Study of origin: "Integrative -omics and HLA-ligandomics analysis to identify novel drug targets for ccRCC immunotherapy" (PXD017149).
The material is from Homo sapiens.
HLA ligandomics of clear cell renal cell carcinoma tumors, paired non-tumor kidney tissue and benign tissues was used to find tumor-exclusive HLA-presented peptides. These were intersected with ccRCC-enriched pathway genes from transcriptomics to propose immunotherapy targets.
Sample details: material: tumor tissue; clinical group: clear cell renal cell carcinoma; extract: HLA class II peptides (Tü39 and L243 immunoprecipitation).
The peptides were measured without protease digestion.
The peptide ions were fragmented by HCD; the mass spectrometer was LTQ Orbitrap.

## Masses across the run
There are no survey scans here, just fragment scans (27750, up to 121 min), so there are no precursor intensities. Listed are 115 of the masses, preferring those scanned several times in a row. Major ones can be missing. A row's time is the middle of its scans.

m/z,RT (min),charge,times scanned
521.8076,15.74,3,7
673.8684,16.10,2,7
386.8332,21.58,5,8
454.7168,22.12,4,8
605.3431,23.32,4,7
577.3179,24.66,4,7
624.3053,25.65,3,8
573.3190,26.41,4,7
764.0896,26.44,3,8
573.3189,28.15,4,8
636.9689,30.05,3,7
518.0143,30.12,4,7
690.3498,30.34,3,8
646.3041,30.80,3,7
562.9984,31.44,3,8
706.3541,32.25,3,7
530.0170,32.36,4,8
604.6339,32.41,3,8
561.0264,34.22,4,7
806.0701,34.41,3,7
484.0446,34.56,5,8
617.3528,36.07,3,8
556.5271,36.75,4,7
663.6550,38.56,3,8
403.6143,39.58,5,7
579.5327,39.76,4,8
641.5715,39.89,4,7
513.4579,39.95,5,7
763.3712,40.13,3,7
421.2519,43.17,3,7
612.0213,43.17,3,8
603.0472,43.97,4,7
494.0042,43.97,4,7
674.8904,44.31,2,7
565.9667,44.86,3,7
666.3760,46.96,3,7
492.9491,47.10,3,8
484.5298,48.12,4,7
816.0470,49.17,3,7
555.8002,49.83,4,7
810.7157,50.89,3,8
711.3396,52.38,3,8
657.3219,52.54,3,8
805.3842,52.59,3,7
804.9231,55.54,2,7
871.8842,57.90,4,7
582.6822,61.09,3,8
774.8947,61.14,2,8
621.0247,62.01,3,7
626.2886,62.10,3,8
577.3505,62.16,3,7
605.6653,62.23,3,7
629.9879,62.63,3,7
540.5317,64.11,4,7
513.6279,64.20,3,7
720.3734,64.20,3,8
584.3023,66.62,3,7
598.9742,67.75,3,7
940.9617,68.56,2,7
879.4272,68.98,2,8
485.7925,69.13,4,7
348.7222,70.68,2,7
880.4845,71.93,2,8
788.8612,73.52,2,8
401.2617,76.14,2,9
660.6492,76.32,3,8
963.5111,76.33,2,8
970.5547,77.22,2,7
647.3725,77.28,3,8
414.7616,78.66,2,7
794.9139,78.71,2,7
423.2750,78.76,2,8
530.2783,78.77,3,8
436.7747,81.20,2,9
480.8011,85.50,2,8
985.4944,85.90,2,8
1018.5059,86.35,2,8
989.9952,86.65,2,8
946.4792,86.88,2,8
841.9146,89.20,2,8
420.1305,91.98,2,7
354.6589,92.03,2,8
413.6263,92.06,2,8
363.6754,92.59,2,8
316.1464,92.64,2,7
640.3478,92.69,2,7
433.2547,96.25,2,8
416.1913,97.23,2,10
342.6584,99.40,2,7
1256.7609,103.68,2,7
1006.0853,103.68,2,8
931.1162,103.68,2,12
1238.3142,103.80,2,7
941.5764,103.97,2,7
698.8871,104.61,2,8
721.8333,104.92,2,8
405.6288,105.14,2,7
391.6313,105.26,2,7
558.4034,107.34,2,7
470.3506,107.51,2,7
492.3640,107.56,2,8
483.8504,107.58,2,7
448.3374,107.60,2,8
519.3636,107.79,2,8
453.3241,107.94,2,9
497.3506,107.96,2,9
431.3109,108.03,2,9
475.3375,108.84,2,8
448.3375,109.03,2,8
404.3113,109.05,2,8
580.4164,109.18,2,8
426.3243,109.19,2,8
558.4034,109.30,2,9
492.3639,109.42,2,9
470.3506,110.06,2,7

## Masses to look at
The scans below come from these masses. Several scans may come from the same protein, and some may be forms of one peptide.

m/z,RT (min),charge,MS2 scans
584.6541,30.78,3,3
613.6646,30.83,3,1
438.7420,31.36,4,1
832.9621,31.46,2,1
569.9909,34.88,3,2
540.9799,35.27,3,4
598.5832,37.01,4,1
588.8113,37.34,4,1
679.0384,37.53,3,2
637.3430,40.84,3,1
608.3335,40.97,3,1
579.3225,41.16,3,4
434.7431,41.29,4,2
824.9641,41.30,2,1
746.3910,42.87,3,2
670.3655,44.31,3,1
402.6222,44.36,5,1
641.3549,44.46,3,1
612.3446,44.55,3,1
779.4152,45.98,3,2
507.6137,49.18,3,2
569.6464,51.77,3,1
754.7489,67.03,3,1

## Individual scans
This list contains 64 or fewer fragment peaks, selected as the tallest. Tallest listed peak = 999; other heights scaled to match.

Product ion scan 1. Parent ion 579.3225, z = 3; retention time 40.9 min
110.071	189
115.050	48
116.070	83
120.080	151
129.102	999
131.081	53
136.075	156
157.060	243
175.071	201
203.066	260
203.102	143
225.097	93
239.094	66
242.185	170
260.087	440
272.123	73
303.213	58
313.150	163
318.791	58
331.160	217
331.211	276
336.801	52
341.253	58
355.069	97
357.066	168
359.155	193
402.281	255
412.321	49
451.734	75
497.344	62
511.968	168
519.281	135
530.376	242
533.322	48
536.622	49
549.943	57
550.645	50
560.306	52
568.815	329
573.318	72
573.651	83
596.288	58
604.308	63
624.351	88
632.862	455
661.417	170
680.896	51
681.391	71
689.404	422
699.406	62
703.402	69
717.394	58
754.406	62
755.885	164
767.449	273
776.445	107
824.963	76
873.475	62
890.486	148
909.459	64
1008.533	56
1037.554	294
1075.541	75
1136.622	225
Peak assignments: 303.213 -> y2 +RK, 402.281 -> y3 +V, 530.376 -> y4 +K, 661.417 -> y5 +M, 331.211 -> y5^2, 776.445 -> y6 +D, 890.486 -> y7 +N, 1037.554 -> y8 +F, 519.281 -> y8^2, 1136.622 -> y9 +V, 568.815 -> y9^2, 632.862 -> y10^2 +K, 689.404 -> y11^2 +I, 767.449 -> y13^2 +GV, 511.968 -> y13^3, 824.963 -> y14^2 +D, 203.066 -> b2 +SD, 260.087 -> b3 +G, 359.155 -> b4 +V, 699.406 -> b7 +IKV, 1075.541 -> b10 +FND, 129.102 -> y1-18, 560.306 -> y9-17^2, 624.351 -> y10-17^2, 680.896 -> y11-17^2, 681.391 -> b7-18, 175.071 -> a2, 331.160 -> a4, 573.318 -> p-18^3, 573.651 -> p-17^3, 242.185 -> int. IK, 272.123 -> int. DGV, 341.253 -> int. VIK, 120.080 -> imm. F
Top hit: SDGVIKVFNDMKVRK, 99%

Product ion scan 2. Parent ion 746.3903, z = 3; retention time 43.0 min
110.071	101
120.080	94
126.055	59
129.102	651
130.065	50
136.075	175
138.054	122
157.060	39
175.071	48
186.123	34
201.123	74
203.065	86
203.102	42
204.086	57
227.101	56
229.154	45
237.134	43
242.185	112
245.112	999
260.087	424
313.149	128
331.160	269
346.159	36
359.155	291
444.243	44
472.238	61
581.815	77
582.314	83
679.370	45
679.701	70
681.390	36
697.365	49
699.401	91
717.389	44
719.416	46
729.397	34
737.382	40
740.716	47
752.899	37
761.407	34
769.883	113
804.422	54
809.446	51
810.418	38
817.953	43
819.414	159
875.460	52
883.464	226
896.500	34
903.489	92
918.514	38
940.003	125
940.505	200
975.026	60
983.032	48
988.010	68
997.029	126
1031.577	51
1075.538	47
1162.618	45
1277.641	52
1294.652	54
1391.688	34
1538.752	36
Against scan 1, the neutral mass is about 501.20 Da heavier. Recurring here: scan 1's b2, b3, b4, b7 and b10. Moved by the same mass, divided by the ion's charge: scan 1's y2 to 804.422 (y7 here), y3 to 903.489 (y8 here), y4 to 1031.577 (y9 here), y5 to 1162.618 (y10 here), y5^2 to 581.815 (y10^2 here).
Peak assignments: 245.112 -> y2 +PE, 346.159 -> y3 +T, 804.422 -> y7, 903.489 -> y8 +V, 1031.577 -> y9 +K, 1162.618 -> y10 +M, 581.815 -> y10^2, 1277.641 -> y11 +D, 1391.688 -> y12 +N, 1538.752 -> y13 +F, 769.883 -> y13^2, 819.414 -> y14^2 +V, 883.464 -> y15^2 +K, 940.003 -> y16^2 +I, 203.065 -> b2 +SD, 260.087 -> b3 +G, 359.155 -> b4 +V, 472.238 -> b5 +I, 699.401 -> b7 +KV, 1075.538 -> b10 +FND, 997.029 -> b18^2, 227.101 -> y2-18, 810.418 -> y14-18^2, 681.390 -> b7-18, 175.071 -> a2, 331.160 -> a4, 444.243 -> a5, 740.716 -> p-17^3, 242.185 -> int. IK, 120.080 -> imm. F, 582.314 -> y10^2 M+1, 940.505 -> y16^2 M+1
Top hit: SDGVIKVFNDMKVRKSSTPE, 99%

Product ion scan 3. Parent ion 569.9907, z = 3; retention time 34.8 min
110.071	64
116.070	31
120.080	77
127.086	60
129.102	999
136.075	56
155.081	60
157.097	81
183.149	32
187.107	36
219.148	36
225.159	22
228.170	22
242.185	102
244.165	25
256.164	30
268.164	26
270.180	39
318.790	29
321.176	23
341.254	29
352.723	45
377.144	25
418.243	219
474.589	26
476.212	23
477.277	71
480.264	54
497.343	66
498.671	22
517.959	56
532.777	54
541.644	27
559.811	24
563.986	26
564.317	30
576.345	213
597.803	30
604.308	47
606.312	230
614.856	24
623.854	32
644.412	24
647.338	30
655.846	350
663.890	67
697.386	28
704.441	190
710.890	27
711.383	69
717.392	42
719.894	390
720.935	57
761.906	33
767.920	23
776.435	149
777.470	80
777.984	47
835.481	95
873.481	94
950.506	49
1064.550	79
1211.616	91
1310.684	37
Peak assignments: 321.176 -> y3 +KSS, 477.277 -> y4 +R, 576.345 -> y5 +V, 704.441 -> y6 +K, 352.723 -> y6^2, 835.481 -> y7 +M, 418.243 -> y7^2, 950.506 -> y8 +D, 1064.550 -> y9 +N, 532.777 -> y9^2, 1211.616 -> y10 +F, 606.312 -> y10^2, 1310.684 -> y11 +V, 655.846 -> y11^2, 719.894 -> y12^2 +K, 480.264 -> y12^3, 776.435 -> y13^2 +I, 517.959 -> y13^3, 157.097 -> b2 +GV, 270.180 -> b3 +I, 497.343 -> b5 +KV, 644.412 -> b6 +F, 873.481 -> b8 +ND, 597.803 -> y10-17^2, 647.338 -> y11-17^2, 710.890 -> y12-18^2, 711.383 -> y12-17^2, 767.920 -> y13-17^2, 129.102 -> a2, 242.185 -> a3, 563.986 -> p-18^3, 564.317 -> p-17^3, 228.170 -> int. KV, 341.254 -> int. VIK, 377.144 -> int. FND, 476.212 -> int. VFND, 120.080 -> imm. F
Top hit: GVIKVFNDMKVRKSS, 99%

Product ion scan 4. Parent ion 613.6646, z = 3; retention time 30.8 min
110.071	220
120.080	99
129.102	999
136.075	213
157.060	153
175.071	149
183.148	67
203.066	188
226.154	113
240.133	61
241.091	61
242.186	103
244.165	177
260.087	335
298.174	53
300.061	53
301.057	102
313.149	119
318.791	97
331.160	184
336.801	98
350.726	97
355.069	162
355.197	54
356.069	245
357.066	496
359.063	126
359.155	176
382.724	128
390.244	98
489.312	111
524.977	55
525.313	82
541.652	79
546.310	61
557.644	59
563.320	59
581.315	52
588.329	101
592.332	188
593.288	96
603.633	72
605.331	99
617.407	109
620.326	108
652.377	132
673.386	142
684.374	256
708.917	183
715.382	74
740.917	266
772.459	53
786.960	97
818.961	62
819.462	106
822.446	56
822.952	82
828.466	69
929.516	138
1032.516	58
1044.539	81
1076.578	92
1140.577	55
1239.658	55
Compared with scan 1, this peptide measures about 103.03 Da heavier. Shared peaks include scan 1's b2, b3 and b4. Moved by the same mass, divided by the ion's charge: scan 1's y5^2 to 382.724 (y6^2 here), y8 to 1140.577 (y9 here), y9 to 1239.658 (y10 here), y9^2 to 620.326 (y10^2 here), y10^2 to 684.374 (y11^2 here).
Peak assignments: 390.244 -> y3 +RKS, 489.312 -> y4 +V, 617.407 -> y5 +K, 382.724 -> y6^2 +M(ox), 1140.577 -> y9 +FND, 1239.658 -> y10 +V, 620.326 -> y10^2, 684.374 -> y11^2 +K, 740.917 -> y12^2 +I, 818.961 -> y14^2 +GV, 546.310 -> y14^3, 203.066 -> b2 +SD, 260.087 -> b3 +G, 359.155 -> b4 +V, 350.726 -> y6-64^2, 929.516 -> y8-64, 1076.578 -> y9-64, 588.329 -> y10-64^2, 652.377 -> y11-64^2, 708.917 -> y12-64^2, 786.960 -> y14-64^2, 828.466 -> b8-18, 175.071 -> a2, 331.160 -> a4, 592.332 -> p-64^3, 120.080 -> imm. F, 819.462 -> y14^2 M+1
Top hit: SDGVIKVFNDM(ox)KVRKS, 99%

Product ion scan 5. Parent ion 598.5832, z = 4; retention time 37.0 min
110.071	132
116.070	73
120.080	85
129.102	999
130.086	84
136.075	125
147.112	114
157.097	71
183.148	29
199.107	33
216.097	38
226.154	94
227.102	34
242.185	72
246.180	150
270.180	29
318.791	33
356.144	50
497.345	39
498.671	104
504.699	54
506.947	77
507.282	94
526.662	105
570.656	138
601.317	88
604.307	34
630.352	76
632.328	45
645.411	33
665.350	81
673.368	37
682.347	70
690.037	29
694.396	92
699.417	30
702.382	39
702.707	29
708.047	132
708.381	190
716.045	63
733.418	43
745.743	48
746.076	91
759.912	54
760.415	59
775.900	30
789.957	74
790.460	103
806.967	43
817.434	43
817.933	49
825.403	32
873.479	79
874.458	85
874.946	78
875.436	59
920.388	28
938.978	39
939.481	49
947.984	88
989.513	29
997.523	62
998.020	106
Relative to scan 3, this peptide measures about 683.35 Da heavier. The peaks in common include that scan's b2, b3, b5 and b8. Shifted by that mass, divided by the ion's charge: scan 3's y7^2 to 759.912 (y13^2 here), y9^2 to 874.458 (y15^2 here), y10^2 to 947.984 (y16^2 here), y11^2 to 997.523 (y17^2 here), y12^3 to 708.047 (y18^3 here).
Peak assignments: 147.112 -> y1 +K, 246.180 -> y2 +V, 601.317 -> y5 +PEE, 630.352 -> y11^2, 759.912 -> y13^2 +MK, 506.947 -> y13^3, 817.434 -> y14^2 +D, 874.458 -> y15^2 +N, 947.984 -> y16^2 +F, 632.328 -> y16^3, 997.523 -> y17^2 +V, 665.350 -> y17^3, 708.047 -> y18^3 +K, 745.743 -> y19^3 +I, 157.097 -> b2 +GV, 270.180 -> b3 +I, 497.345 -> b5 +KV, 873.479 -> b8 +FND, 694.396 -> b12^2, 716.045 -> b19^3, 130.086 -> y1-17, 938.978 -> y16-18^2, 939.481 -> y16-17^2, 129.102 -> a2, 242.185 -> a3, 199.107 -> int. TP, 227.102 -> int. PE, 356.144 -> int. PEE, 120.080 -> imm. F, 507.282 -> y13^3 M+1, 708.381 -> y18^3 M+1, 746.076 -> y19^3 M+1, 760.415 -> y13^2 M+1, 817.933 -> y14^2 M+1, 998.020 -> y17^2 M+1
Top hit: GVIKVFNDMKVRKSSTPEEVK, 99%

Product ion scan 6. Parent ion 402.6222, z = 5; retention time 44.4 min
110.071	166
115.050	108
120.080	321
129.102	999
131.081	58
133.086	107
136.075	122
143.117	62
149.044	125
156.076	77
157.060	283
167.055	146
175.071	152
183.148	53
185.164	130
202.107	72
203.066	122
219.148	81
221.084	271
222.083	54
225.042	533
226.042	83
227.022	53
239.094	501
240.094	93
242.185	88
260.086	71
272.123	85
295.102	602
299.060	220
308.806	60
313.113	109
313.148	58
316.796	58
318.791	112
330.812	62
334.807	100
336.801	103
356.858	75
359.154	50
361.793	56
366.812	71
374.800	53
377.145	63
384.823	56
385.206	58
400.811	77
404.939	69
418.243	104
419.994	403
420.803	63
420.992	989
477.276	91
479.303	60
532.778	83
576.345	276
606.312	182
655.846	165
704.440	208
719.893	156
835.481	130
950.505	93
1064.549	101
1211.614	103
Against scan 3, the neutral mass is about 301.12 Da heavier. The peaks in common include that scan's y7^2, y8, y9, y9^2, y10, y10^2, y11^2 and y12^2.
Peak assignments: 477.276 -> y4, 576.345 -> y5 +V, 704.440 -> y6 +K, 835.481 -> y7 +M, 418.243 -> y7^2, 950.505 -> y8 +D, 1064.549 -> y9 +N, 532.778 -> y9^2, 1211.614 -> y10 +F, 606.312 -> y10^2, 655.846 -> y11^2 +V, 719.893 -> y12^2 +K, 359.154 -> b4, 175.071 -> y2-18, 260.086 -> int. SDG, 272.123 -> int. DGV, 377.145 -> int. FND, 385.206 -> int. DGVI, 120.080 -> imm. F
Top hit: VSDGVIKVFNDMKVRKSS, 99%

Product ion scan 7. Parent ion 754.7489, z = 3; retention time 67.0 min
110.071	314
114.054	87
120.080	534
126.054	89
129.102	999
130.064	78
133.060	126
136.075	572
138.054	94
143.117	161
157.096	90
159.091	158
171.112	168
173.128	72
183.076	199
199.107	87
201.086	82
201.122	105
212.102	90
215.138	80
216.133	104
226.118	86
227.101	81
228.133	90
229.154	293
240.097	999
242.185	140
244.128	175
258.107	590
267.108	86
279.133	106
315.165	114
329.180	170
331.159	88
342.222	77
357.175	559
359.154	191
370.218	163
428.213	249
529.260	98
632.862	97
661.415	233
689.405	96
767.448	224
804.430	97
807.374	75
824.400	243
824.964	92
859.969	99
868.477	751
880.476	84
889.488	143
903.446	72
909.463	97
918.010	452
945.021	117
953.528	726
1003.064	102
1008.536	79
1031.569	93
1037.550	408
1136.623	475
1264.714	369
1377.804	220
Relative to scan 1, this peptide measures about 526.28 Da heavier. Shared peaks include that scan's y5, y8, y9, y10^2, y11^2, y13^2 and y14^2.
Peak assignments: 661.415 -> y5, 1037.550 -> y8 +FND, 1136.623 -> y9 +V, 1264.714 -> y10 +K, 632.862 -> y10^2, 1377.804 -> y11 +I, 689.405 -> y11^2, 767.448 -> y13^2 +GV, 824.964 -> y14^2 +D, 868.477 -> y15^2 +S, 918.010 -> y16^2 +V, 953.528 -> y17^2 +A, 1003.064 -> y18^2 +V, 1031.569 -> y19^2 +G, 114.054 -> b1 +(ac)-A, 201.086 -> b2 +S, 258.107 -> b3 +G, 357.175 -> b4 +V, 428.213 -> b5 +A, 129.102 -> y1-18, 859.969 -> y15-17^2, 945.021 -> y17-17^2, 183.076 -> b2-18, 240.097 -> b3-18, 329.180 -> a4, 143.117 -> int. VA-28, 157.096 -> int. GV, 171.112 -> int. VA, 226.118 -> int. SGV-18, 228.133 -> int. GVA, 242.185 -> int. IK, 244.128 -> int. SGV, 315.165 -> int. SGVA, 359.154 -> int. VSDG, 120.080 -> imm. F
Top hit: (ac)-ASGVAVSDGVIKVFNDMKVRK, 99%

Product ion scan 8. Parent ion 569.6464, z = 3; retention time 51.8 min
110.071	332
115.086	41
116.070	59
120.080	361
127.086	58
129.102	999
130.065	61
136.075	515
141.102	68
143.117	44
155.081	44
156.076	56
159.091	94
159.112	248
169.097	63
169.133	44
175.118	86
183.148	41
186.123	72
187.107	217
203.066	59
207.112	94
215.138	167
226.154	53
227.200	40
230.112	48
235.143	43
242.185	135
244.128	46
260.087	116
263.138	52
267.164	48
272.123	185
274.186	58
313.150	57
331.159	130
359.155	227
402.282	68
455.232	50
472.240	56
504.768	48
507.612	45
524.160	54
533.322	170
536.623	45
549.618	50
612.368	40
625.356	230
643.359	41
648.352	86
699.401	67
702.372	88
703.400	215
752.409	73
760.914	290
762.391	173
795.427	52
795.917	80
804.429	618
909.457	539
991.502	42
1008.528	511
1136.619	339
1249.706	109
Against scan 6, this peptide measures about 302.16 Da lighter. Shared peaks include that scan's b4. Moved by the same mass, divided by the ion's charge: scan 6's y4 to 175.118 (y1 here), y5 to 274.186 (y2 here), y6 to 402.282 (y3 here), y7 to 533.322 (y4 here), y7^2 to 267.164 (y4^2 here).
Peak assignments: 175.118 -> y1 +R, 274.186 -> y2 +V, 402.282 -> y3 +K, 533.322 -> y4 +M, 267.164 -> y4^2, 648.352 -> y5 +D, 762.391 -> y6 +N, 909.457 -> y7 +F, 455.232 -> y7^2, 1008.528 -> y8 +V, 504.768 -> y8^2, 1136.619 -> y9 +K, 1249.706 -> y10 +I, 625.356 -> y10^2, 703.400 -> y12^2 +GV, 760.914 -> y13^2 +D, 507.612 -> y13^3, 804.429 -> y14^2 +S, 536.623 -> y14^3, 187.107 -> b2 +VS, 359.155 -> b4 +DG, 699.401 -> b7 +VIK, 991.502 -> y8-17, 795.427 -> y14-18^2, 795.917 -> y14-17^2, 169.097 -> b2-18, 159.112 -> a2, 331.159 -> a4, 203.066 -> int. SD, 242.185 -> int. IK, 260.087 -> int. SDG, 272.123 -> int. DGV, 120.080 -> imm. F
Top hit: VSDGVIKVFNDMKVR, 99%

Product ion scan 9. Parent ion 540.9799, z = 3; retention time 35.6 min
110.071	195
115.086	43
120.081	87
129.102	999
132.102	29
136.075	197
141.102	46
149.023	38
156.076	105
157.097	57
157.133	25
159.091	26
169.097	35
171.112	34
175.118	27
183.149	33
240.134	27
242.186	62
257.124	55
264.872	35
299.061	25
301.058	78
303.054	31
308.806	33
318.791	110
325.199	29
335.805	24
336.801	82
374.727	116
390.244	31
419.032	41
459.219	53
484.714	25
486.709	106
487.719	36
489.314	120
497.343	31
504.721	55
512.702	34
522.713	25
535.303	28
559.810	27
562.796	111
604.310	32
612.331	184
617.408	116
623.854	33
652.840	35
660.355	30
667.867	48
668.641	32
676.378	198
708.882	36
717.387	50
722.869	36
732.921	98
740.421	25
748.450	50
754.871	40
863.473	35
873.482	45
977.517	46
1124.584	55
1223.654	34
Compared with scan 3, the neutral mass is about 87.03 Da lighter. Recurring here: scan 3's b2, b5 and b8. Moved by the same mass, divided by the ion's charge: scan 3's y4 to 390.244 (y3 here), y5 to 489.314 (y4 here), y6 to 617.408 (y5 here), y7 to 748.450 (y6 here), y7^2 to 374.727 (y6^2 here).
Peak assignments: 390.244 -> y3 +RKS, 489.314 -> y4 +V, 617.408 -> y5 +K, 748.450 -> y6 +M, 374.727 -> y6^2, 863.473 -> y7 +D, 977.517 -> y8 +N, 1124.584 -> y9 +F, 562.796 -> y9^2, 1223.654 -> y10 +V, 612.331 -> y10^2, 676.378 -> y11^2 +K, 732.921 -> y12^2 +I, 157.097 -> b2 +GV, 497.343 -> b5 +IKV, 873.482 -> b8 +FND, 667.867 -> y11-17^2, 129.102 -> a2, 242.186 -> a3, 535.303 -> p-17^3, 120.081 -> imm. F
Top hit: GVIKVFNDMKVRKS, 99%

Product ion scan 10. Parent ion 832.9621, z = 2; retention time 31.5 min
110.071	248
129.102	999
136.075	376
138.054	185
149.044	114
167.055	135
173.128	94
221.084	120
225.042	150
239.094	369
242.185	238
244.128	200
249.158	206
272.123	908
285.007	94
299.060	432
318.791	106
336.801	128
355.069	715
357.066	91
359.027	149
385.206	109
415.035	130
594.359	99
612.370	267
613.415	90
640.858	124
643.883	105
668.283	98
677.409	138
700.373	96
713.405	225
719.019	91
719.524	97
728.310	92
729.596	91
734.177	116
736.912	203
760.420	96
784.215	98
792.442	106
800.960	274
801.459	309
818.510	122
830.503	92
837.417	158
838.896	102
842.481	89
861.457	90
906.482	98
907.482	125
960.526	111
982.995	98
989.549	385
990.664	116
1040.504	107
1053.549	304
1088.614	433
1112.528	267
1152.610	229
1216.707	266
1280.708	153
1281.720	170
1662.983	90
Peak assignments: 677.409 -> y5, 792.442 -> y6 +D, 906.482 -> y7 +N, 1053.549 -> y8 +F, 1152.610 -> y9 +V, 1280.708 -> y10 +K, 640.858 -> y10^2, 272.123 -> b3 +DGV, 385.206 -> b4 +I, 612.370 -> b6 +KV, 129.102 -> y1-18, 613.415 -> y5-64, 842.481 -> y7-64, 989.549 -> y8-64, 1088.614 -> y9-64, 1216.707 -> y10-64, 594.359 -> b6-18, 244.128 -> a3, 800.960 -> p-64^2, 801.459 -> p-64^2 M+1, 1281.720 -> y10 M+1
Top hit: DGVIKVFNDM(ox)KVRK, 99%

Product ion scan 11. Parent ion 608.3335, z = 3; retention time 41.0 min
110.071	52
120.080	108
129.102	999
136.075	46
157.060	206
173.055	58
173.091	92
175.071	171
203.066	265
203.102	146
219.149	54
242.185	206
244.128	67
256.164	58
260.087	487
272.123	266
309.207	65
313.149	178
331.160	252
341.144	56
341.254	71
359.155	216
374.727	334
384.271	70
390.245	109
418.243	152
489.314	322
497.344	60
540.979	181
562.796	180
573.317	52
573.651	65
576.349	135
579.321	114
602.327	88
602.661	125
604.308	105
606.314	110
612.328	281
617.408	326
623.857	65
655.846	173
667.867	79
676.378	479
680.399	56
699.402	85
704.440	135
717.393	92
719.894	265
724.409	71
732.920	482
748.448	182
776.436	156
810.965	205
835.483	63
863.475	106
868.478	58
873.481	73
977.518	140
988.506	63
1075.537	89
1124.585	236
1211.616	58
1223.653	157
Relative to scan 4, this peptide measures about 15.99 Da lighter. Recurring here: scan 4's b2, b3, b4, y3, y4 and y5. Moved by the same mass, divided by the ion's charge: scan 4's y6^2 to 374.727, y9 to 1124.585, y10 to 1223.653, y10^2 to 612.328, y11^2 to 676.378.
Peak assignments: 390.245 -> y3 +RKS, 489.314 -> y4 +V, 617.408 -> y5 +K, 309.207 -> y5^2, 748.448 -> y6 +M, 374.727 -> y6^2, 863.475 -> y7 +D, 977.518 -> y8 +N, 1124.585 -> y9 +F, 562.796 -> y9^2, 1223.653 -> y10 +V, 612.328 -> y10^2, 676.378 -> y11^2 +K, 732.920 -> y12^2 +I, 810.965 -> y14^2 +GV, 540.979 -> y14^3, 868.478 -> y15^2 +D, 579.321 -> y15^3, 203.066 -> b2 +SD, 260.087 -> b3 +G, 359.155 -> b4 +V, 699.402 -> b7 +IKV, 1075.537 -> b10 +FND, 667.867 -> y11-17^2, 724.409 -> y12-17^2, 341.144 -> b4-18, 175.071 -> a2, 331.160 -> a4, 602.327 -> p-18^3, 602.661 -> p-17^3, 173.055 -> int. DG, 242.185 -> int. IK, 272.123 -> int. DGV, 341.254 -> int. VIK, 384.271 -> int. KVR, 120.080 -> imm. F
Top hit: SDGVIKVFNDMKVRKS, 99%

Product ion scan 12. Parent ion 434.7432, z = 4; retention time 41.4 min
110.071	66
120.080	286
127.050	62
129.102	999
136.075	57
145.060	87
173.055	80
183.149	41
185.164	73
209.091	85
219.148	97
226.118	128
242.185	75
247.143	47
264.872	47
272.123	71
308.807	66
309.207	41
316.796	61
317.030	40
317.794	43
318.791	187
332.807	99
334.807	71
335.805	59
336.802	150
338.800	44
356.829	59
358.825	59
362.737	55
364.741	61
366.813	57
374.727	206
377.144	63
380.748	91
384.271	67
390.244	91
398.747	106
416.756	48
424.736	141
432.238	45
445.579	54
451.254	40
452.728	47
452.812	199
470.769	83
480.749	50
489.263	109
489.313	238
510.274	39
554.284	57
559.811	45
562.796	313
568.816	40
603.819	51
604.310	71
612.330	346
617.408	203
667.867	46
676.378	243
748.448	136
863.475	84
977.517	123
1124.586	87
Compared with scan 11, this peptide measures about 87.03 Da lighter. Shared peaks include that scan's y6, y6^2, y7, y8, y9, y9^2, y10^2 and y11^2. Shifted by that mass: that scan's b3 to 173.055 (b2 here), b4 to 272.123 (b3 here).
Peak assignments: 390.244 -> y3 +RKS, 489.313 -> y4 +V, 617.408 -> y5 +K, 309.207 -> y5^2, 748.448 -> y6 +M, 374.727 -> y6^2, 863.475 -> y7 +D, 432.238 -> y7^2, 977.517 -> y8 +N, 489.263 -> y8^2, 1124.586 -> y9 +F, 562.796 -> y9^2, 612.330 -> y10^2 +V, 676.378 -> y11^2 +K, 451.254 -> y11^3, 173.055 -> b2 +DG, 272.123 -> b3 +V, 480.749 -> y8-17^2, 554.284 -> y9-17^2, 603.819 -> y10-17^2, 667.867 -> y11-17^2, 145.060 -> a2, 219.148 -> int. VF-28, 242.185 -> int. IK, 247.143 -> int. VF, 377.144 -> int. FND, 384.271 -> int. KVR, 120.080 -> imm. F
Top hit: DGVIKVFNDMKVRKS, 99%

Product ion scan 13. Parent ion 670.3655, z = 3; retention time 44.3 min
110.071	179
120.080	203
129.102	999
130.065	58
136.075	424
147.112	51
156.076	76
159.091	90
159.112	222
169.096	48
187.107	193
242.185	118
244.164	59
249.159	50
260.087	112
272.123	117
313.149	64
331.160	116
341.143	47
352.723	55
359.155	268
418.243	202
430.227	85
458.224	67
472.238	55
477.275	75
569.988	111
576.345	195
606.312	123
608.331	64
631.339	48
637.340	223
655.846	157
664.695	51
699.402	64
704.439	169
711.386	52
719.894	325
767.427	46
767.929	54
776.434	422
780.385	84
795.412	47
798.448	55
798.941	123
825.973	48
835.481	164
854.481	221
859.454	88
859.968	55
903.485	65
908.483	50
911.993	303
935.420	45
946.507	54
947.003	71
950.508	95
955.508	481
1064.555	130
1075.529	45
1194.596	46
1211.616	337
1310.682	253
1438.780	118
The same neutral mass as scan 6, at another charge and at about the same time. Shared peaks include that scan's y7, y7^2, y8, y9, y10, y10^2, y11^2 and y12^2.
Peak assignments: 477.275 -> y4, 576.345 -> y5 +V, 704.439 -> y6 +K, 352.723 -> y6^2, 835.481 -> y7 +M, 418.243 -> y7^2, 950.508 -> y8 +D, 1064.555 -> y9 +N, 1211.616 -> y10 +F, 606.312 -> y10^2, 1310.682 -> y11 +V, 655.846 -> y11^2, 1438.780 -> y12 +K, 719.894 -> y12^2, 776.434 -> y13^2 +I, 825.973 -> y14^2 +V, 854.481 -> y15^2 +G, 569.988 -> y15^3, 911.993 -> y16^2 +D, 608.331 -> y16^3, 955.508 -> y17^2 +S, 637.340 -> y17^3, 187.107 -> b2 +VS, 359.155 -> b4 +DG, 458.224 -> b5 +V, 699.402 -> b7 +IK, 1194.596 -> y10-17, 711.386 -> y12-17^2, 767.427 -> y13-18^2, 767.929 -> y13-17^2, 903.485 -> y16-17^2, 946.507 -> y17-18^2, 947.003 -> y17-17^2, 169.096 -> b2-18, 341.143 -> b4-18, 159.112 -> a2, 331.160 -> a4, 430.227 -> a5, 664.695 -> p-17^3, 242.185 -> int. IK, 260.087 -> int. SDG, 272.123 -> int. DGV, 120.080 -> imm. F
Top hit: VSDGVIKVFNDMKVRKSS, 99%

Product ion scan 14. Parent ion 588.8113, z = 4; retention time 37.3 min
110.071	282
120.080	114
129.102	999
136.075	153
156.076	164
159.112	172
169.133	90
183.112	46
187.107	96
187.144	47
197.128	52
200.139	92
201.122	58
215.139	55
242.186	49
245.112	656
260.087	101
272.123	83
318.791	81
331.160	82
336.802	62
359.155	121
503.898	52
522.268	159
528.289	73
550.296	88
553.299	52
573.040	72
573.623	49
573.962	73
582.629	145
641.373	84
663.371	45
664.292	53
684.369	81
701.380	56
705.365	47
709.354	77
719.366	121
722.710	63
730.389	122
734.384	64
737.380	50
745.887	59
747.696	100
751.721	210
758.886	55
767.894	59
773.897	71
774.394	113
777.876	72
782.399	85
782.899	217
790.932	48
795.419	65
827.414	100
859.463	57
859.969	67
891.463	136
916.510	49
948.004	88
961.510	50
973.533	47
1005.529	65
Compared with scan 13, this peptide measures about 343.14 Da heavier. Shared peaks include that scan's b2 and b4. Moved by the same mass, divided by the ion's charge: that scan's y10^2 to 777.876 (y13^2 here), y11^2 to 827.414 (y14^2 here), y12^2 to 891.463 (y15^2 here), y13^2 to 948.004 (y16^2 here), y15^3 to 684.369 (y18^3 here).
Peak assignments: 245.112 -> y2 +PE, 777.876 -> y13^2, 827.414 -> y14^2 +V, 891.463 -> y15^2 +K, 948.004 -> y16^2 +I, 684.369 -> y18^3 +GV, 722.710 -> y19^3 +D, 751.721 -> y20^3 +S, 187.107 -> b2 +VS, 359.155 -> b4 +DG, 795.419 -> y14-64^2, 859.463 -> y15-64^2, 553.299 -> b6-18, 159.112 -> a2, 331.160 -> a4, 260.087 -> int. SDG, 272.123 -> int. DGV, 120.080 -> imm. F, 859.969 -> y15-64^2 M+1
Top hit: VSDGVIKVFNDM(ox)KVRKSSTPE, 90%

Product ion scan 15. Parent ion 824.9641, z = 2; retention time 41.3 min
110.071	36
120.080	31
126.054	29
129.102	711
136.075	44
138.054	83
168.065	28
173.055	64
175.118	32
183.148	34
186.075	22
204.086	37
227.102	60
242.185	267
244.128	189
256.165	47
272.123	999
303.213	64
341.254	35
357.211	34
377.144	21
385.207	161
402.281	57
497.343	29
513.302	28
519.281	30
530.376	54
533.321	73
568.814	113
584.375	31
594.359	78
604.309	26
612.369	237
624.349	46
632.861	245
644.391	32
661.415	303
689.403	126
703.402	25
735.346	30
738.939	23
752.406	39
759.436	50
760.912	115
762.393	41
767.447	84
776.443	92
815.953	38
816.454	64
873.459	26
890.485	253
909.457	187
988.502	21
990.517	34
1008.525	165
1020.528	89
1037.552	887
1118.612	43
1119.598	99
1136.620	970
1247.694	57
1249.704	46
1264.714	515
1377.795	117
Relative to scan 10, this peptide measures about 16.00 Da lighter. Shared peaks include scan 10's b3, b4 and b6. Shifted by that mass: that scan's y5 to 661.415, y6 to 776.443, y7 to 890.485, y8 to 1037.552, y9 to 1136.620.
Peak assignments: 303.213 -> y2 +RK, 402.281 -> y3 +V, 530.376 -> y4 +K, 661.415 -> y5 +M, 776.443 -> y6 +D, 890.485 -> y7 +N, 1037.552 -> y8 +F, 519.281 -> y8^2, 1136.620 -> y9 +V, 568.814 -> y9^2, 1264.714 -> y10 +K, 632.861 -> y10^2, 1377.795 -> y11 +I, 689.403 -> y11^2, 738.939 -> y12^2 +V, 767.447 -> y13^2 +G, 173.055 -> b2 +DG, 272.123 -> b3 +V, 385.207 -> b4 +I, 513.302 -> b5 +K, 612.369 -> b6 +V, 759.436 -> b7 +F, 988.502 -> b9 +ND, 129.102 -> y1-18, 644.391 -> y5-17, 873.459 -> y7-17, 1020.528 -> y8-17, 1118.612 -> y9-18, 1119.598 -> y9-17, 1247.694 -> y10-17, 624.349 -> y10-17^2, 594.359 -> b6-18, 244.128 -> a3, 357.211 -> a4, 584.375 -> a6, 815.953 -> p-18^2, 816.454 -> p-17^2, 242.185 -> int. IK, 341.254 -> int. VIK, 377.144 -> int. FND, 120.080 -> imm. F
Top hit: DGVIKVFNDMKVRK, 99%

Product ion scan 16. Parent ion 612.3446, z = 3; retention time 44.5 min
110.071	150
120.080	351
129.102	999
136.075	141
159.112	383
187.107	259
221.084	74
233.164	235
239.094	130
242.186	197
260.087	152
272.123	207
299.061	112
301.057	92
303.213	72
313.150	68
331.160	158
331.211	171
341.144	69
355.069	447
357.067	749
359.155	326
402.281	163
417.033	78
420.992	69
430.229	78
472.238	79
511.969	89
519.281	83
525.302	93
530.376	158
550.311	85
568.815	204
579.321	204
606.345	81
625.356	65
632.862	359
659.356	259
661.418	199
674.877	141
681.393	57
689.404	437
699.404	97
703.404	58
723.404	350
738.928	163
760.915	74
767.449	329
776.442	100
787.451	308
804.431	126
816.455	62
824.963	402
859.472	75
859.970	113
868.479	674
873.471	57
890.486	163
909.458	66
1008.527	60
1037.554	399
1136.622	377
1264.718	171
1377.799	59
Relative to scan 1, the neutral mass is about 99.07 Da heavier. The peaks in common include scan 1's y8^2, y9, y9^2, y10^2, y11^2, y13^2, y13^3 and y14^2. Moved by the same mass: scan 1's b3 to 359.155 (b4 here).
Peak assignments: 303.213 -> y2 +RK, 402.281 -> y3 +V, 530.376 -> y4 +K, 661.418 -> y5 +M, 331.211 -> y5^2, 776.442 -> y6 +D, 890.486 -> y7 +N, 1037.554 -> y8 +F, 519.281 -> y8^2, 1136.622 -> y9 +V, 568.815 -> y9^2, 1264.718 -> y10 +K, 632.862 -> y10^2, 1377.799 -> y11 +I, 689.404 -> y11^2, 767.449 -> y13^2 +GV, 511.969 -> y13^3, 824.963 -> y14^2 +D, 550.311 -> y14^3, 868.479 -> y15^2 +S, 579.321 -> y15^3, 187.107 -> b2 +VS, 359.155 -> b4 +DG, 699.404 -> b7 +VIK, 129.102 -> y1-18, 816.455 -> y14-17^2, 859.472 -> y15-18^2, 859.970 -> y15-17^2, 341.144 -> b4-18, 681.393 -> b7-18, 159.112 -> a2, 331.160 -> a4, 606.345 -> p-18^3, 242.186 -> int. IK, 260.087 -> int. SDG, 272.123 -> int. DGV, 120.080 -> imm. F
Top hit: VSDGVIKVFNDMKVRK, 99%

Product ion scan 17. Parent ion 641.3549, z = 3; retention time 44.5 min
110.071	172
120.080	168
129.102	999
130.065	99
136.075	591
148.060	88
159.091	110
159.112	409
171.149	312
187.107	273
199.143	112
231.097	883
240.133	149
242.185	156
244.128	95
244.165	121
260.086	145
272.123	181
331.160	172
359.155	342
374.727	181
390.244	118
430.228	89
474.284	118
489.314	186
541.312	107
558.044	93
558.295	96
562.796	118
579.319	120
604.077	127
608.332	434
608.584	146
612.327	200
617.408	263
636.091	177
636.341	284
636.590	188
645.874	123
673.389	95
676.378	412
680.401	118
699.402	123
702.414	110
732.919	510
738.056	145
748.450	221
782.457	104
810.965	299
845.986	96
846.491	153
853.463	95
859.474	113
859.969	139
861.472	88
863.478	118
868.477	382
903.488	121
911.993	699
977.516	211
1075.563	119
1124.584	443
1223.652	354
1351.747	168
Compared with scan 16, the neutral mass is about 87.03 Da heavier. Recurring here: scan 16's b2, b4 and b7. Shifted by that mass, divided by the ion's charge: that scan's y2 to 390.244 (y3 here), y3 to 489.314 (y4 here), y4 to 617.408 (y5 here), y5 to 748.450 (y6 here), y5^2 to 374.727 (y6^2 here).
Peak assignments: 390.244 -> y3 +RKS, 489.314 -> y4 +V, 617.408 -> y5 +K, 748.450 -> y6 +M, 374.727 -> y6^2, 863.478 -> y7 +D, 977.516 -> y8 +N, 1124.584 -> y9 +F, 562.796 -> y9^2, 1223.652 -> y10 +V, 612.327 -> y10^2, 1351.747 -> y11 +K, 676.378 -> y11^2, 732.919 -> y12^2 +I, 782.457 -> y13^2 +V, 810.965 -> y14^2 +G, 868.477 -> y15^2 +D, 579.319 -> y15^3, 911.993 -> y16^2 +S, 608.332 -> y16^3, 187.107 -> b2 +VS, 359.155 -> b4 +DG, 699.402 -> b7 +VIK, 859.474 -> y15-18^2, 859.969 -> y15-17^2, 903.488 -> y16-17^2, 159.112 -> a2, 331.160 -> a4, 242.185 -> int. IK, 260.086 -> int. SDG, 272.123 -> int. DGV, 120.080 -> imm. F
Top hit: VSDGVIKVFNDMKVRKS, 99%

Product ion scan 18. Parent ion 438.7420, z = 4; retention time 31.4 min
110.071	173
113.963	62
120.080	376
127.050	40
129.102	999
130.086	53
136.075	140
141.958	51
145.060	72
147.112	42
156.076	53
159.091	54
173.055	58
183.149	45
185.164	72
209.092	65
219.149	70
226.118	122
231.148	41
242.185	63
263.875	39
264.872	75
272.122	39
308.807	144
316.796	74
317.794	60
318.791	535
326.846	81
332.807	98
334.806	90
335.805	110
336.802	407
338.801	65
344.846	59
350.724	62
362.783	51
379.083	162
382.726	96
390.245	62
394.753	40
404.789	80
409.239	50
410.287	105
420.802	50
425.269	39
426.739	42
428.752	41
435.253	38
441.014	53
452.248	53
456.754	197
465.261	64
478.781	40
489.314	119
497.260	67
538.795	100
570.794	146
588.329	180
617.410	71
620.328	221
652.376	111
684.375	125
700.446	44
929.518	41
Against scan 12, the neutral mass is about 16.00 Da heavier. The peaks in common include scan 12's b2, b3, y3, y4 and y5. Shifted by that mass, divided by the ion's charge: scan 12's y6^2 to 382.726, y8^2 to 497.260, y9^2 to 570.794, y10^2 to 620.328, y11^2 to 684.375.
Peak assignments: 390.245 -> y3 +RKS, 489.314 -> y4 +V, 617.410 -> y5 +K, 382.726 -> y6^2 +M(ox), 497.260 -> y8^2 +ND, 570.794 -> y9^2 +F, 620.328 -> y10^2 +V, 684.375 -> y11^2 +K, 173.055 -> b2 +DG, 272.122 -> b3 +V, 700.446 -> y6-64, 350.724 -> y6-64^2, 929.518 -> y8-64, 465.261 -> y8-64^2, 538.795 -> y9-64^2, 588.329 -> y10-64^2, 652.376 -> y11-64^2, 145.060 -> a2, 120.080 -> imm. F
Top hit: DGVIKVFNDM(ox)KVRKS, 99%

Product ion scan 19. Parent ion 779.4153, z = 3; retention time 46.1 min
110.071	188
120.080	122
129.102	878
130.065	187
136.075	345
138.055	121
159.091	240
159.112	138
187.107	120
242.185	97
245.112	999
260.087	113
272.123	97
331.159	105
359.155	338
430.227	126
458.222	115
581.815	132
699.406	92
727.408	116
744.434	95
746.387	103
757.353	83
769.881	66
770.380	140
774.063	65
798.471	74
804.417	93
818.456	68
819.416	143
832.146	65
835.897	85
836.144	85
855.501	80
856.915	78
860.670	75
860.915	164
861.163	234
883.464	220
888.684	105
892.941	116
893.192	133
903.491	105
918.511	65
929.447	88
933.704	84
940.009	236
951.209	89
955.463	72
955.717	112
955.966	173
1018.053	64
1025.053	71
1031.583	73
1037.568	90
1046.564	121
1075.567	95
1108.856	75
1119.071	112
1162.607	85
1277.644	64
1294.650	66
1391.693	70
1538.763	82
Relative to scan 14, this peptide measures about 15.99 Da lighter. The peaks in common include scan 14's b2, b4 and y2. Shifted by that mass, divided by the ion's charge: that scan's y13^2 to 769.881, y14^2 to 819.416, y15^2 to 883.464, y16^2 to 940.009, y20^3 to 746.387.
Peak assignments: 245.112 -> y2 +PE, 804.417 -> y7, 903.491 -> y8 +V, 1031.583 -> y9 +K, 1162.607 -> y10 +M, 581.815 -> y10^2, 1277.644 -> y11 +D, 1391.693 -> y12 +N, 1538.763 -> y13 +F, 769.881 -> y13^2, 819.416 -> y14^2 +V, 883.464 -> y15^2 +K, 940.009 -> y16^2 +I, 1018.053 -> y18^2 +GV, 1075.567 -> y19^2 +D, 1119.071 -> y20^2 +S, 746.387 -> y20^3, 187.107 -> b2 +VS, 359.155 -> b4 +DG, 458.222 -> b5 +V, 699.406 -> b7 +IK, 798.471 -> b8 +V, 1046.564 -> b19^2, 1037.568 -> b19-18^2, 159.112 -> a2, 331.159 -> a4, 430.227 -> a5, 242.185 -> int. IK, 260.087 -> int. SDG, 272.123 -> int. DGV, 120.080 -> imm. F
Top hit: VSDGVIKVFNDMKVRKSSTPE, 99%

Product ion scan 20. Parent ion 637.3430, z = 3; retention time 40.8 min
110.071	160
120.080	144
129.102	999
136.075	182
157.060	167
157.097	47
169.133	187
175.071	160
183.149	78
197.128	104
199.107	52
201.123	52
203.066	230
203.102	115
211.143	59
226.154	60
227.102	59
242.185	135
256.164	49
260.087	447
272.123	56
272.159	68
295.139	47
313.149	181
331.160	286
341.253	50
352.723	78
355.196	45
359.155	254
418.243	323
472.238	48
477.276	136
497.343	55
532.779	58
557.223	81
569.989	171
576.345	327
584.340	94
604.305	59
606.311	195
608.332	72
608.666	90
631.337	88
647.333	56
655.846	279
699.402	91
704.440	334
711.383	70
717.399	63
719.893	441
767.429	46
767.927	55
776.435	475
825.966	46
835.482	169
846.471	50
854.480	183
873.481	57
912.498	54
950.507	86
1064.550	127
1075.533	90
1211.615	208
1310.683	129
Relative to scan 11, the neutral mass is about 87.03 Da heavier. Recurring here: scan 11's b2, b3, b4, b7 and b10. Shifted by that mass, divided by the ion's charge: that scan's y3 to 477.276 (y4 here), y4 to 576.345 (y5 here), y5 to 704.440 (y6 here), y5^2 to 352.723 (y6^2 here), y6 to 835.482 (y7 here).
Peak assignments: 477.276 -> y4, 576.345 -> y5 +V, 704.440 -> y6 +K, 352.723 -> y6^2, 835.482 -> y7 +M, 418.243 -> y7^2, 950.507 -> y8 +D, 1064.550 -> y9 +N, 532.779 -> y9^2, 1211.615 -> y10 +F, 606.311 -> y10^2, 1310.683 -> y11 +V, 655.846 -> y11^2, 719.893 -> y12^2 +K, 776.435 -> y13^2 +I, 825.966 -> y14^2 +V, 854.480 -> y15^2 +G, 569.989 -> y15^3, 608.332 -> y16^3 +D, 203.066 -> b2 +SD, 260.087 -> b3 +G, 359.155 -> b4 +V, 472.238 -> b5 +I, 699.402 -> b7 +KV, 846.471 -> b8 +F, 1075.533 -> b10 +ND, 647.333 -> y11-17^2, 711.383 -> y12-17^2, 767.429 -> y13-18^2, 767.927 -> y13-17^2, 175.071 -> a2, 331.160 -> a4, 631.337 -> p-18^3, 129.102 -> int. GV-28, 157.097 -> int. GV, 242.185 -> int. IK, 272.123 -> int. DGV, 341.253 -> int. VIK, 120.080 -> imm. F, 608.666 -> y16^3 M+1
Top hit: SDGVIKVFNDMKVRKSS, 99%

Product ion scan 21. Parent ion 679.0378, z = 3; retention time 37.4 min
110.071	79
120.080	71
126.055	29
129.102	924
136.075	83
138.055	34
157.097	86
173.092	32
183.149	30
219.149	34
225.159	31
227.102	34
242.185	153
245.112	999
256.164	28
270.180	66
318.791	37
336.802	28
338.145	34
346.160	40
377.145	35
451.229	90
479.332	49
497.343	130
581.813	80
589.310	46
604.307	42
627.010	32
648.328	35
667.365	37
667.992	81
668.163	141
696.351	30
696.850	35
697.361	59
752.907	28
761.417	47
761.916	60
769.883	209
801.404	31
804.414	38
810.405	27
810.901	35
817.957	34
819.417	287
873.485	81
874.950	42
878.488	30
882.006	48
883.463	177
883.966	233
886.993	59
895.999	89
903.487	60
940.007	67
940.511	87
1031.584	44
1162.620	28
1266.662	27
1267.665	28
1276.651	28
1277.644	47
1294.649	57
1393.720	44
Relative to scan 2, the neutral mass is about 202.06 Da lighter. Shared peaks include scan 2's y9, y10, y10^2, y11, y13^2, y14^2, y15^2 and y16^2. Moved by the same mass, divided by the ion's charge: scan 2's b4 to 157.097 (b2 here), b5 to 270.180 (b3 here), b7 to 497.343 (b5 here), b10 to 873.485 (b8 here), b18^2 to 895.999 (b16^2 here).
Peak assignments: 245.112 -> y2 +PE, 346.160 -> y3 +T, 804.414 -> y7, 903.487 -> y8 +V, 1031.584 -> y9 +K, 1162.620 -> y10 +M, 581.813 -> y10^2, 1277.644 -> y11 +D, 696.351 -> y12^2 +N, 769.883 -> y13^2 +F, 819.417 -> y14^2 +V, 883.463 -> y15^2 +K, 589.310 -> y15^3, 940.007 -> y16^2 +I, 627.010 -> y16^3, 157.097 -> b2 +GV, 270.180 -> b3 +I, 497.343 -> b5 +KV, 873.485 -> b8 +FND, 895.999 -> b16^2, 227.102 -> y2-18, 810.405 -> y14-18^2, 810.901 -> y14-17^2, 874.950 -> y15-17^2, 479.332 -> b5-18, 886.993 -> b16-18^2, 129.102 -> a2, 242.185 -> a3, 377.145 -> int. FND, 120.080 -> imm. F, 696.850 -> y12^2 M+1, 883.966 -> y15^2 M+1, 940.511 -> y16^2 M+1
Top hit: GVIKVFNDMKVRKSSTPE, 99%

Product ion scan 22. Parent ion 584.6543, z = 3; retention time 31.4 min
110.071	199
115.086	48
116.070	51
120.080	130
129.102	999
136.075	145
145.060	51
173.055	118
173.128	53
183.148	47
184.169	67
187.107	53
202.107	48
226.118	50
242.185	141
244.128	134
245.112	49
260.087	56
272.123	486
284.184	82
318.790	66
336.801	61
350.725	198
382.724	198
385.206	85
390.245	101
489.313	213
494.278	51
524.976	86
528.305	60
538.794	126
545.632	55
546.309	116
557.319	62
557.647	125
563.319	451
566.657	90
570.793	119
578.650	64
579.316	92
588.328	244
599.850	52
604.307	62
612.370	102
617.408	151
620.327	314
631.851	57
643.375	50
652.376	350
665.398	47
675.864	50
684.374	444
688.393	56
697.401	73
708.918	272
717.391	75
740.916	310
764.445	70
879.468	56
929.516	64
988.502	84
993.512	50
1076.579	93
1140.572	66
The same neutral mass as scan 18, in a different charge state and at about the same time. Recurring here: scan 18's b3, y3, y4, y5, y6^2, y9^2, y10^2 and y11^2.
Peak assignments: 390.245 -> y3 +RKS, 489.313 -> y4 +V, 617.408 -> y5 +K, 764.445 -> y6 +M(ox), 382.724 -> y6^2, 879.468 -> y7 +D, 993.512 -> y8 +N, 1140.572 -> y9 +F, 570.793 -> y9^2, 620.327 -> y10^2 +V, 684.374 -> y11^2 +K, 740.916 -> y12^2 +I, 494.278 -> y12^3, 546.309 -> y14^3 +GV, 173.055 -> b2 +DG, 272.123 -> b3 +V, 385.206 -> b4 +I, 612.370 -> b6 +KV, 988.502 -> b9 +FND, 350.725 -> y6-64^2, 929.516 -> y8-64, 1076.579 -> y9-64, 538.794 -> y9-64^2, 588.328 -> y10-64^2, 652.376 -> y11-64^2, 675.864 -> y11-17^2, 708.918 -> y12-64^2, 145.060 -> a2, 244.128 -> a3, 563.319 -> p-64^3, 578.650 -> p-18^3, 120.080 -> imm. F
Top hit: DGVIKVFNDM(ox)KVRKS, 99%

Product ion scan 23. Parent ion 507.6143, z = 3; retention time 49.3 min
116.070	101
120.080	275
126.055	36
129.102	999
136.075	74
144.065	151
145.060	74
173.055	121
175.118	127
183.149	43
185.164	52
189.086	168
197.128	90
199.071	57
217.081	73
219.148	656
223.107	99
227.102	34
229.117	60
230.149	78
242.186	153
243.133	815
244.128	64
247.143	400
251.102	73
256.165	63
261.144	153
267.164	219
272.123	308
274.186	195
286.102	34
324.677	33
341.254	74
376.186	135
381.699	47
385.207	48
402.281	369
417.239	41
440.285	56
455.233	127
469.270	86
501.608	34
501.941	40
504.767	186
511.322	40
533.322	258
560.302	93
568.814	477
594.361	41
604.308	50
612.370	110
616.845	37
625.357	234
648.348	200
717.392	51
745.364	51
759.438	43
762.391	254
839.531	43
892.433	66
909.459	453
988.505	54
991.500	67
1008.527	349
Against scan 15, this peptide measures about 128.09 Da lighter. Recurring here: scan 15's b2, b3, b4, b6, b7 and b9. Shifted by that mass: scan 15's y2 to 175.118 (y1 here), y3 to 274.186 (y2 here), y4 to 402.281 (y3 here), y5 to 533.322 (y4 here), y6 to 648.348 (y5 here).
Peak assignments: 175.118 -> y1 +R, 274.186 -> y2 +V, 402.281 -> y3 +K, 533.322 -> y4 +M, 267.164 -> y4^2, 648.348 -> y5 +D, 324.677 -> y5^2, 762.391 -> y6 +N, 381.699 -> y6^2, 909.459 -> y7 +F, 455.233 -> y7^2, 1008.527 -> y8 +V, 504.767 -> y8^2, 568.814 -> y9^2 +K, 625.357 -> y10^2 +I, 417.239 -> y10^3, 469.270 -> y12^3 +GV, 173.055 -> b2 +DG, 272.123 -> b3 +V, 385.207 -> b4 +I, 612.370 -> b6 +KV, 759.438 -> b7 +F, 988.505 -> b9 +ND, 745.364 -> y6-17, 892.433 -> y7-17, 991.500 -> y8-17, 560.302 -> y9-17^2, 616.845 -> y10-17^2, 594.361 -> b6-18, 145.060 -> a2, 244.128 -> a3, 501.608 -> p-18^3, 501.941 -> p-17^3, 219.148 -> int. VF-28, 242.186 -> int. IK, 247.143 -> int. VF, 341.254 -> int. VIK, 120.080 -> imm. F
Top hit: DGVIKVFNDMKVR, 99%

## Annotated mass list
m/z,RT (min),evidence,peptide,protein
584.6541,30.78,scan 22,DGVIKVFNDM(ox)KVRKS,CFL1
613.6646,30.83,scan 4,SDGVIKVFNDM(ox)KVRKS,CFL1
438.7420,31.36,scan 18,DGVIKVFNDM(ox)KVRKS,CFL1
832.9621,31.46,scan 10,DGVIKVFNDM(ox)KVRK,CFL1
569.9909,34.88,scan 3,GVIKVFNDMKVRKSS,CFL1
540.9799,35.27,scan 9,GVIKVFNDMKVRKS,CFL1
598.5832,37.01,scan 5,GVIKVFNDMKVRKSSTPEEVK,CFL1
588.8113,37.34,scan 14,VSDGVIKVFNDM(ox)KVRKSSTPE,CFL1
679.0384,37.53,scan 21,GVIKVFNDMKVRKSSTPE,CFL1
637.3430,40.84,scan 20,SDGVIKVFNDMKVRKSS,CFL1
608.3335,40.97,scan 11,SDGVIKVFNDMKVRKS,CFL1
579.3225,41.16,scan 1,SDGVIKVFNDMKVRK,CFL1
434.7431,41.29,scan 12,DGVIKVFNDMKVRKS,CFL1
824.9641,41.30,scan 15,DGVIKVFNDMKVRK,CFL1
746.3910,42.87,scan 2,SDGVIKVFNDMKVRKSSTPE,CFL1
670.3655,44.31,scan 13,VSDGVIKVFNDMKVRKSS,CFL1
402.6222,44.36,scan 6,VSDGVIKVFNDMKVRKSS,CFL1
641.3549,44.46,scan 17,VSDGVIKVFNDMKVRKS,CFL1
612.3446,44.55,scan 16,VSDGVIKVFNDMKVRK,CFL1
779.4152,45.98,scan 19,VSDGVIKVFNDMKVRKSSTPE,CFL1
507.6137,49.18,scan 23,DGVIKVFNDMKVR,CFL1
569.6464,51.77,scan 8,VSDGVIKVFNDMKVR,CFL1
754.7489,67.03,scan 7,(ac)-ASGVAVSDGVIKVFNDMKVRK,CFL1

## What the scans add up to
- Scans 1, 2, 3, 4, 5, 6, 7, 8, 9, 10, 11, 12, 13, 14, 15, 16, 17, 18, 19, 20, 21, 22 and 23: 17 peptides of Cofilin-1 (CFL1, P23528). These scans cover residues 2-30 of its 166 residues.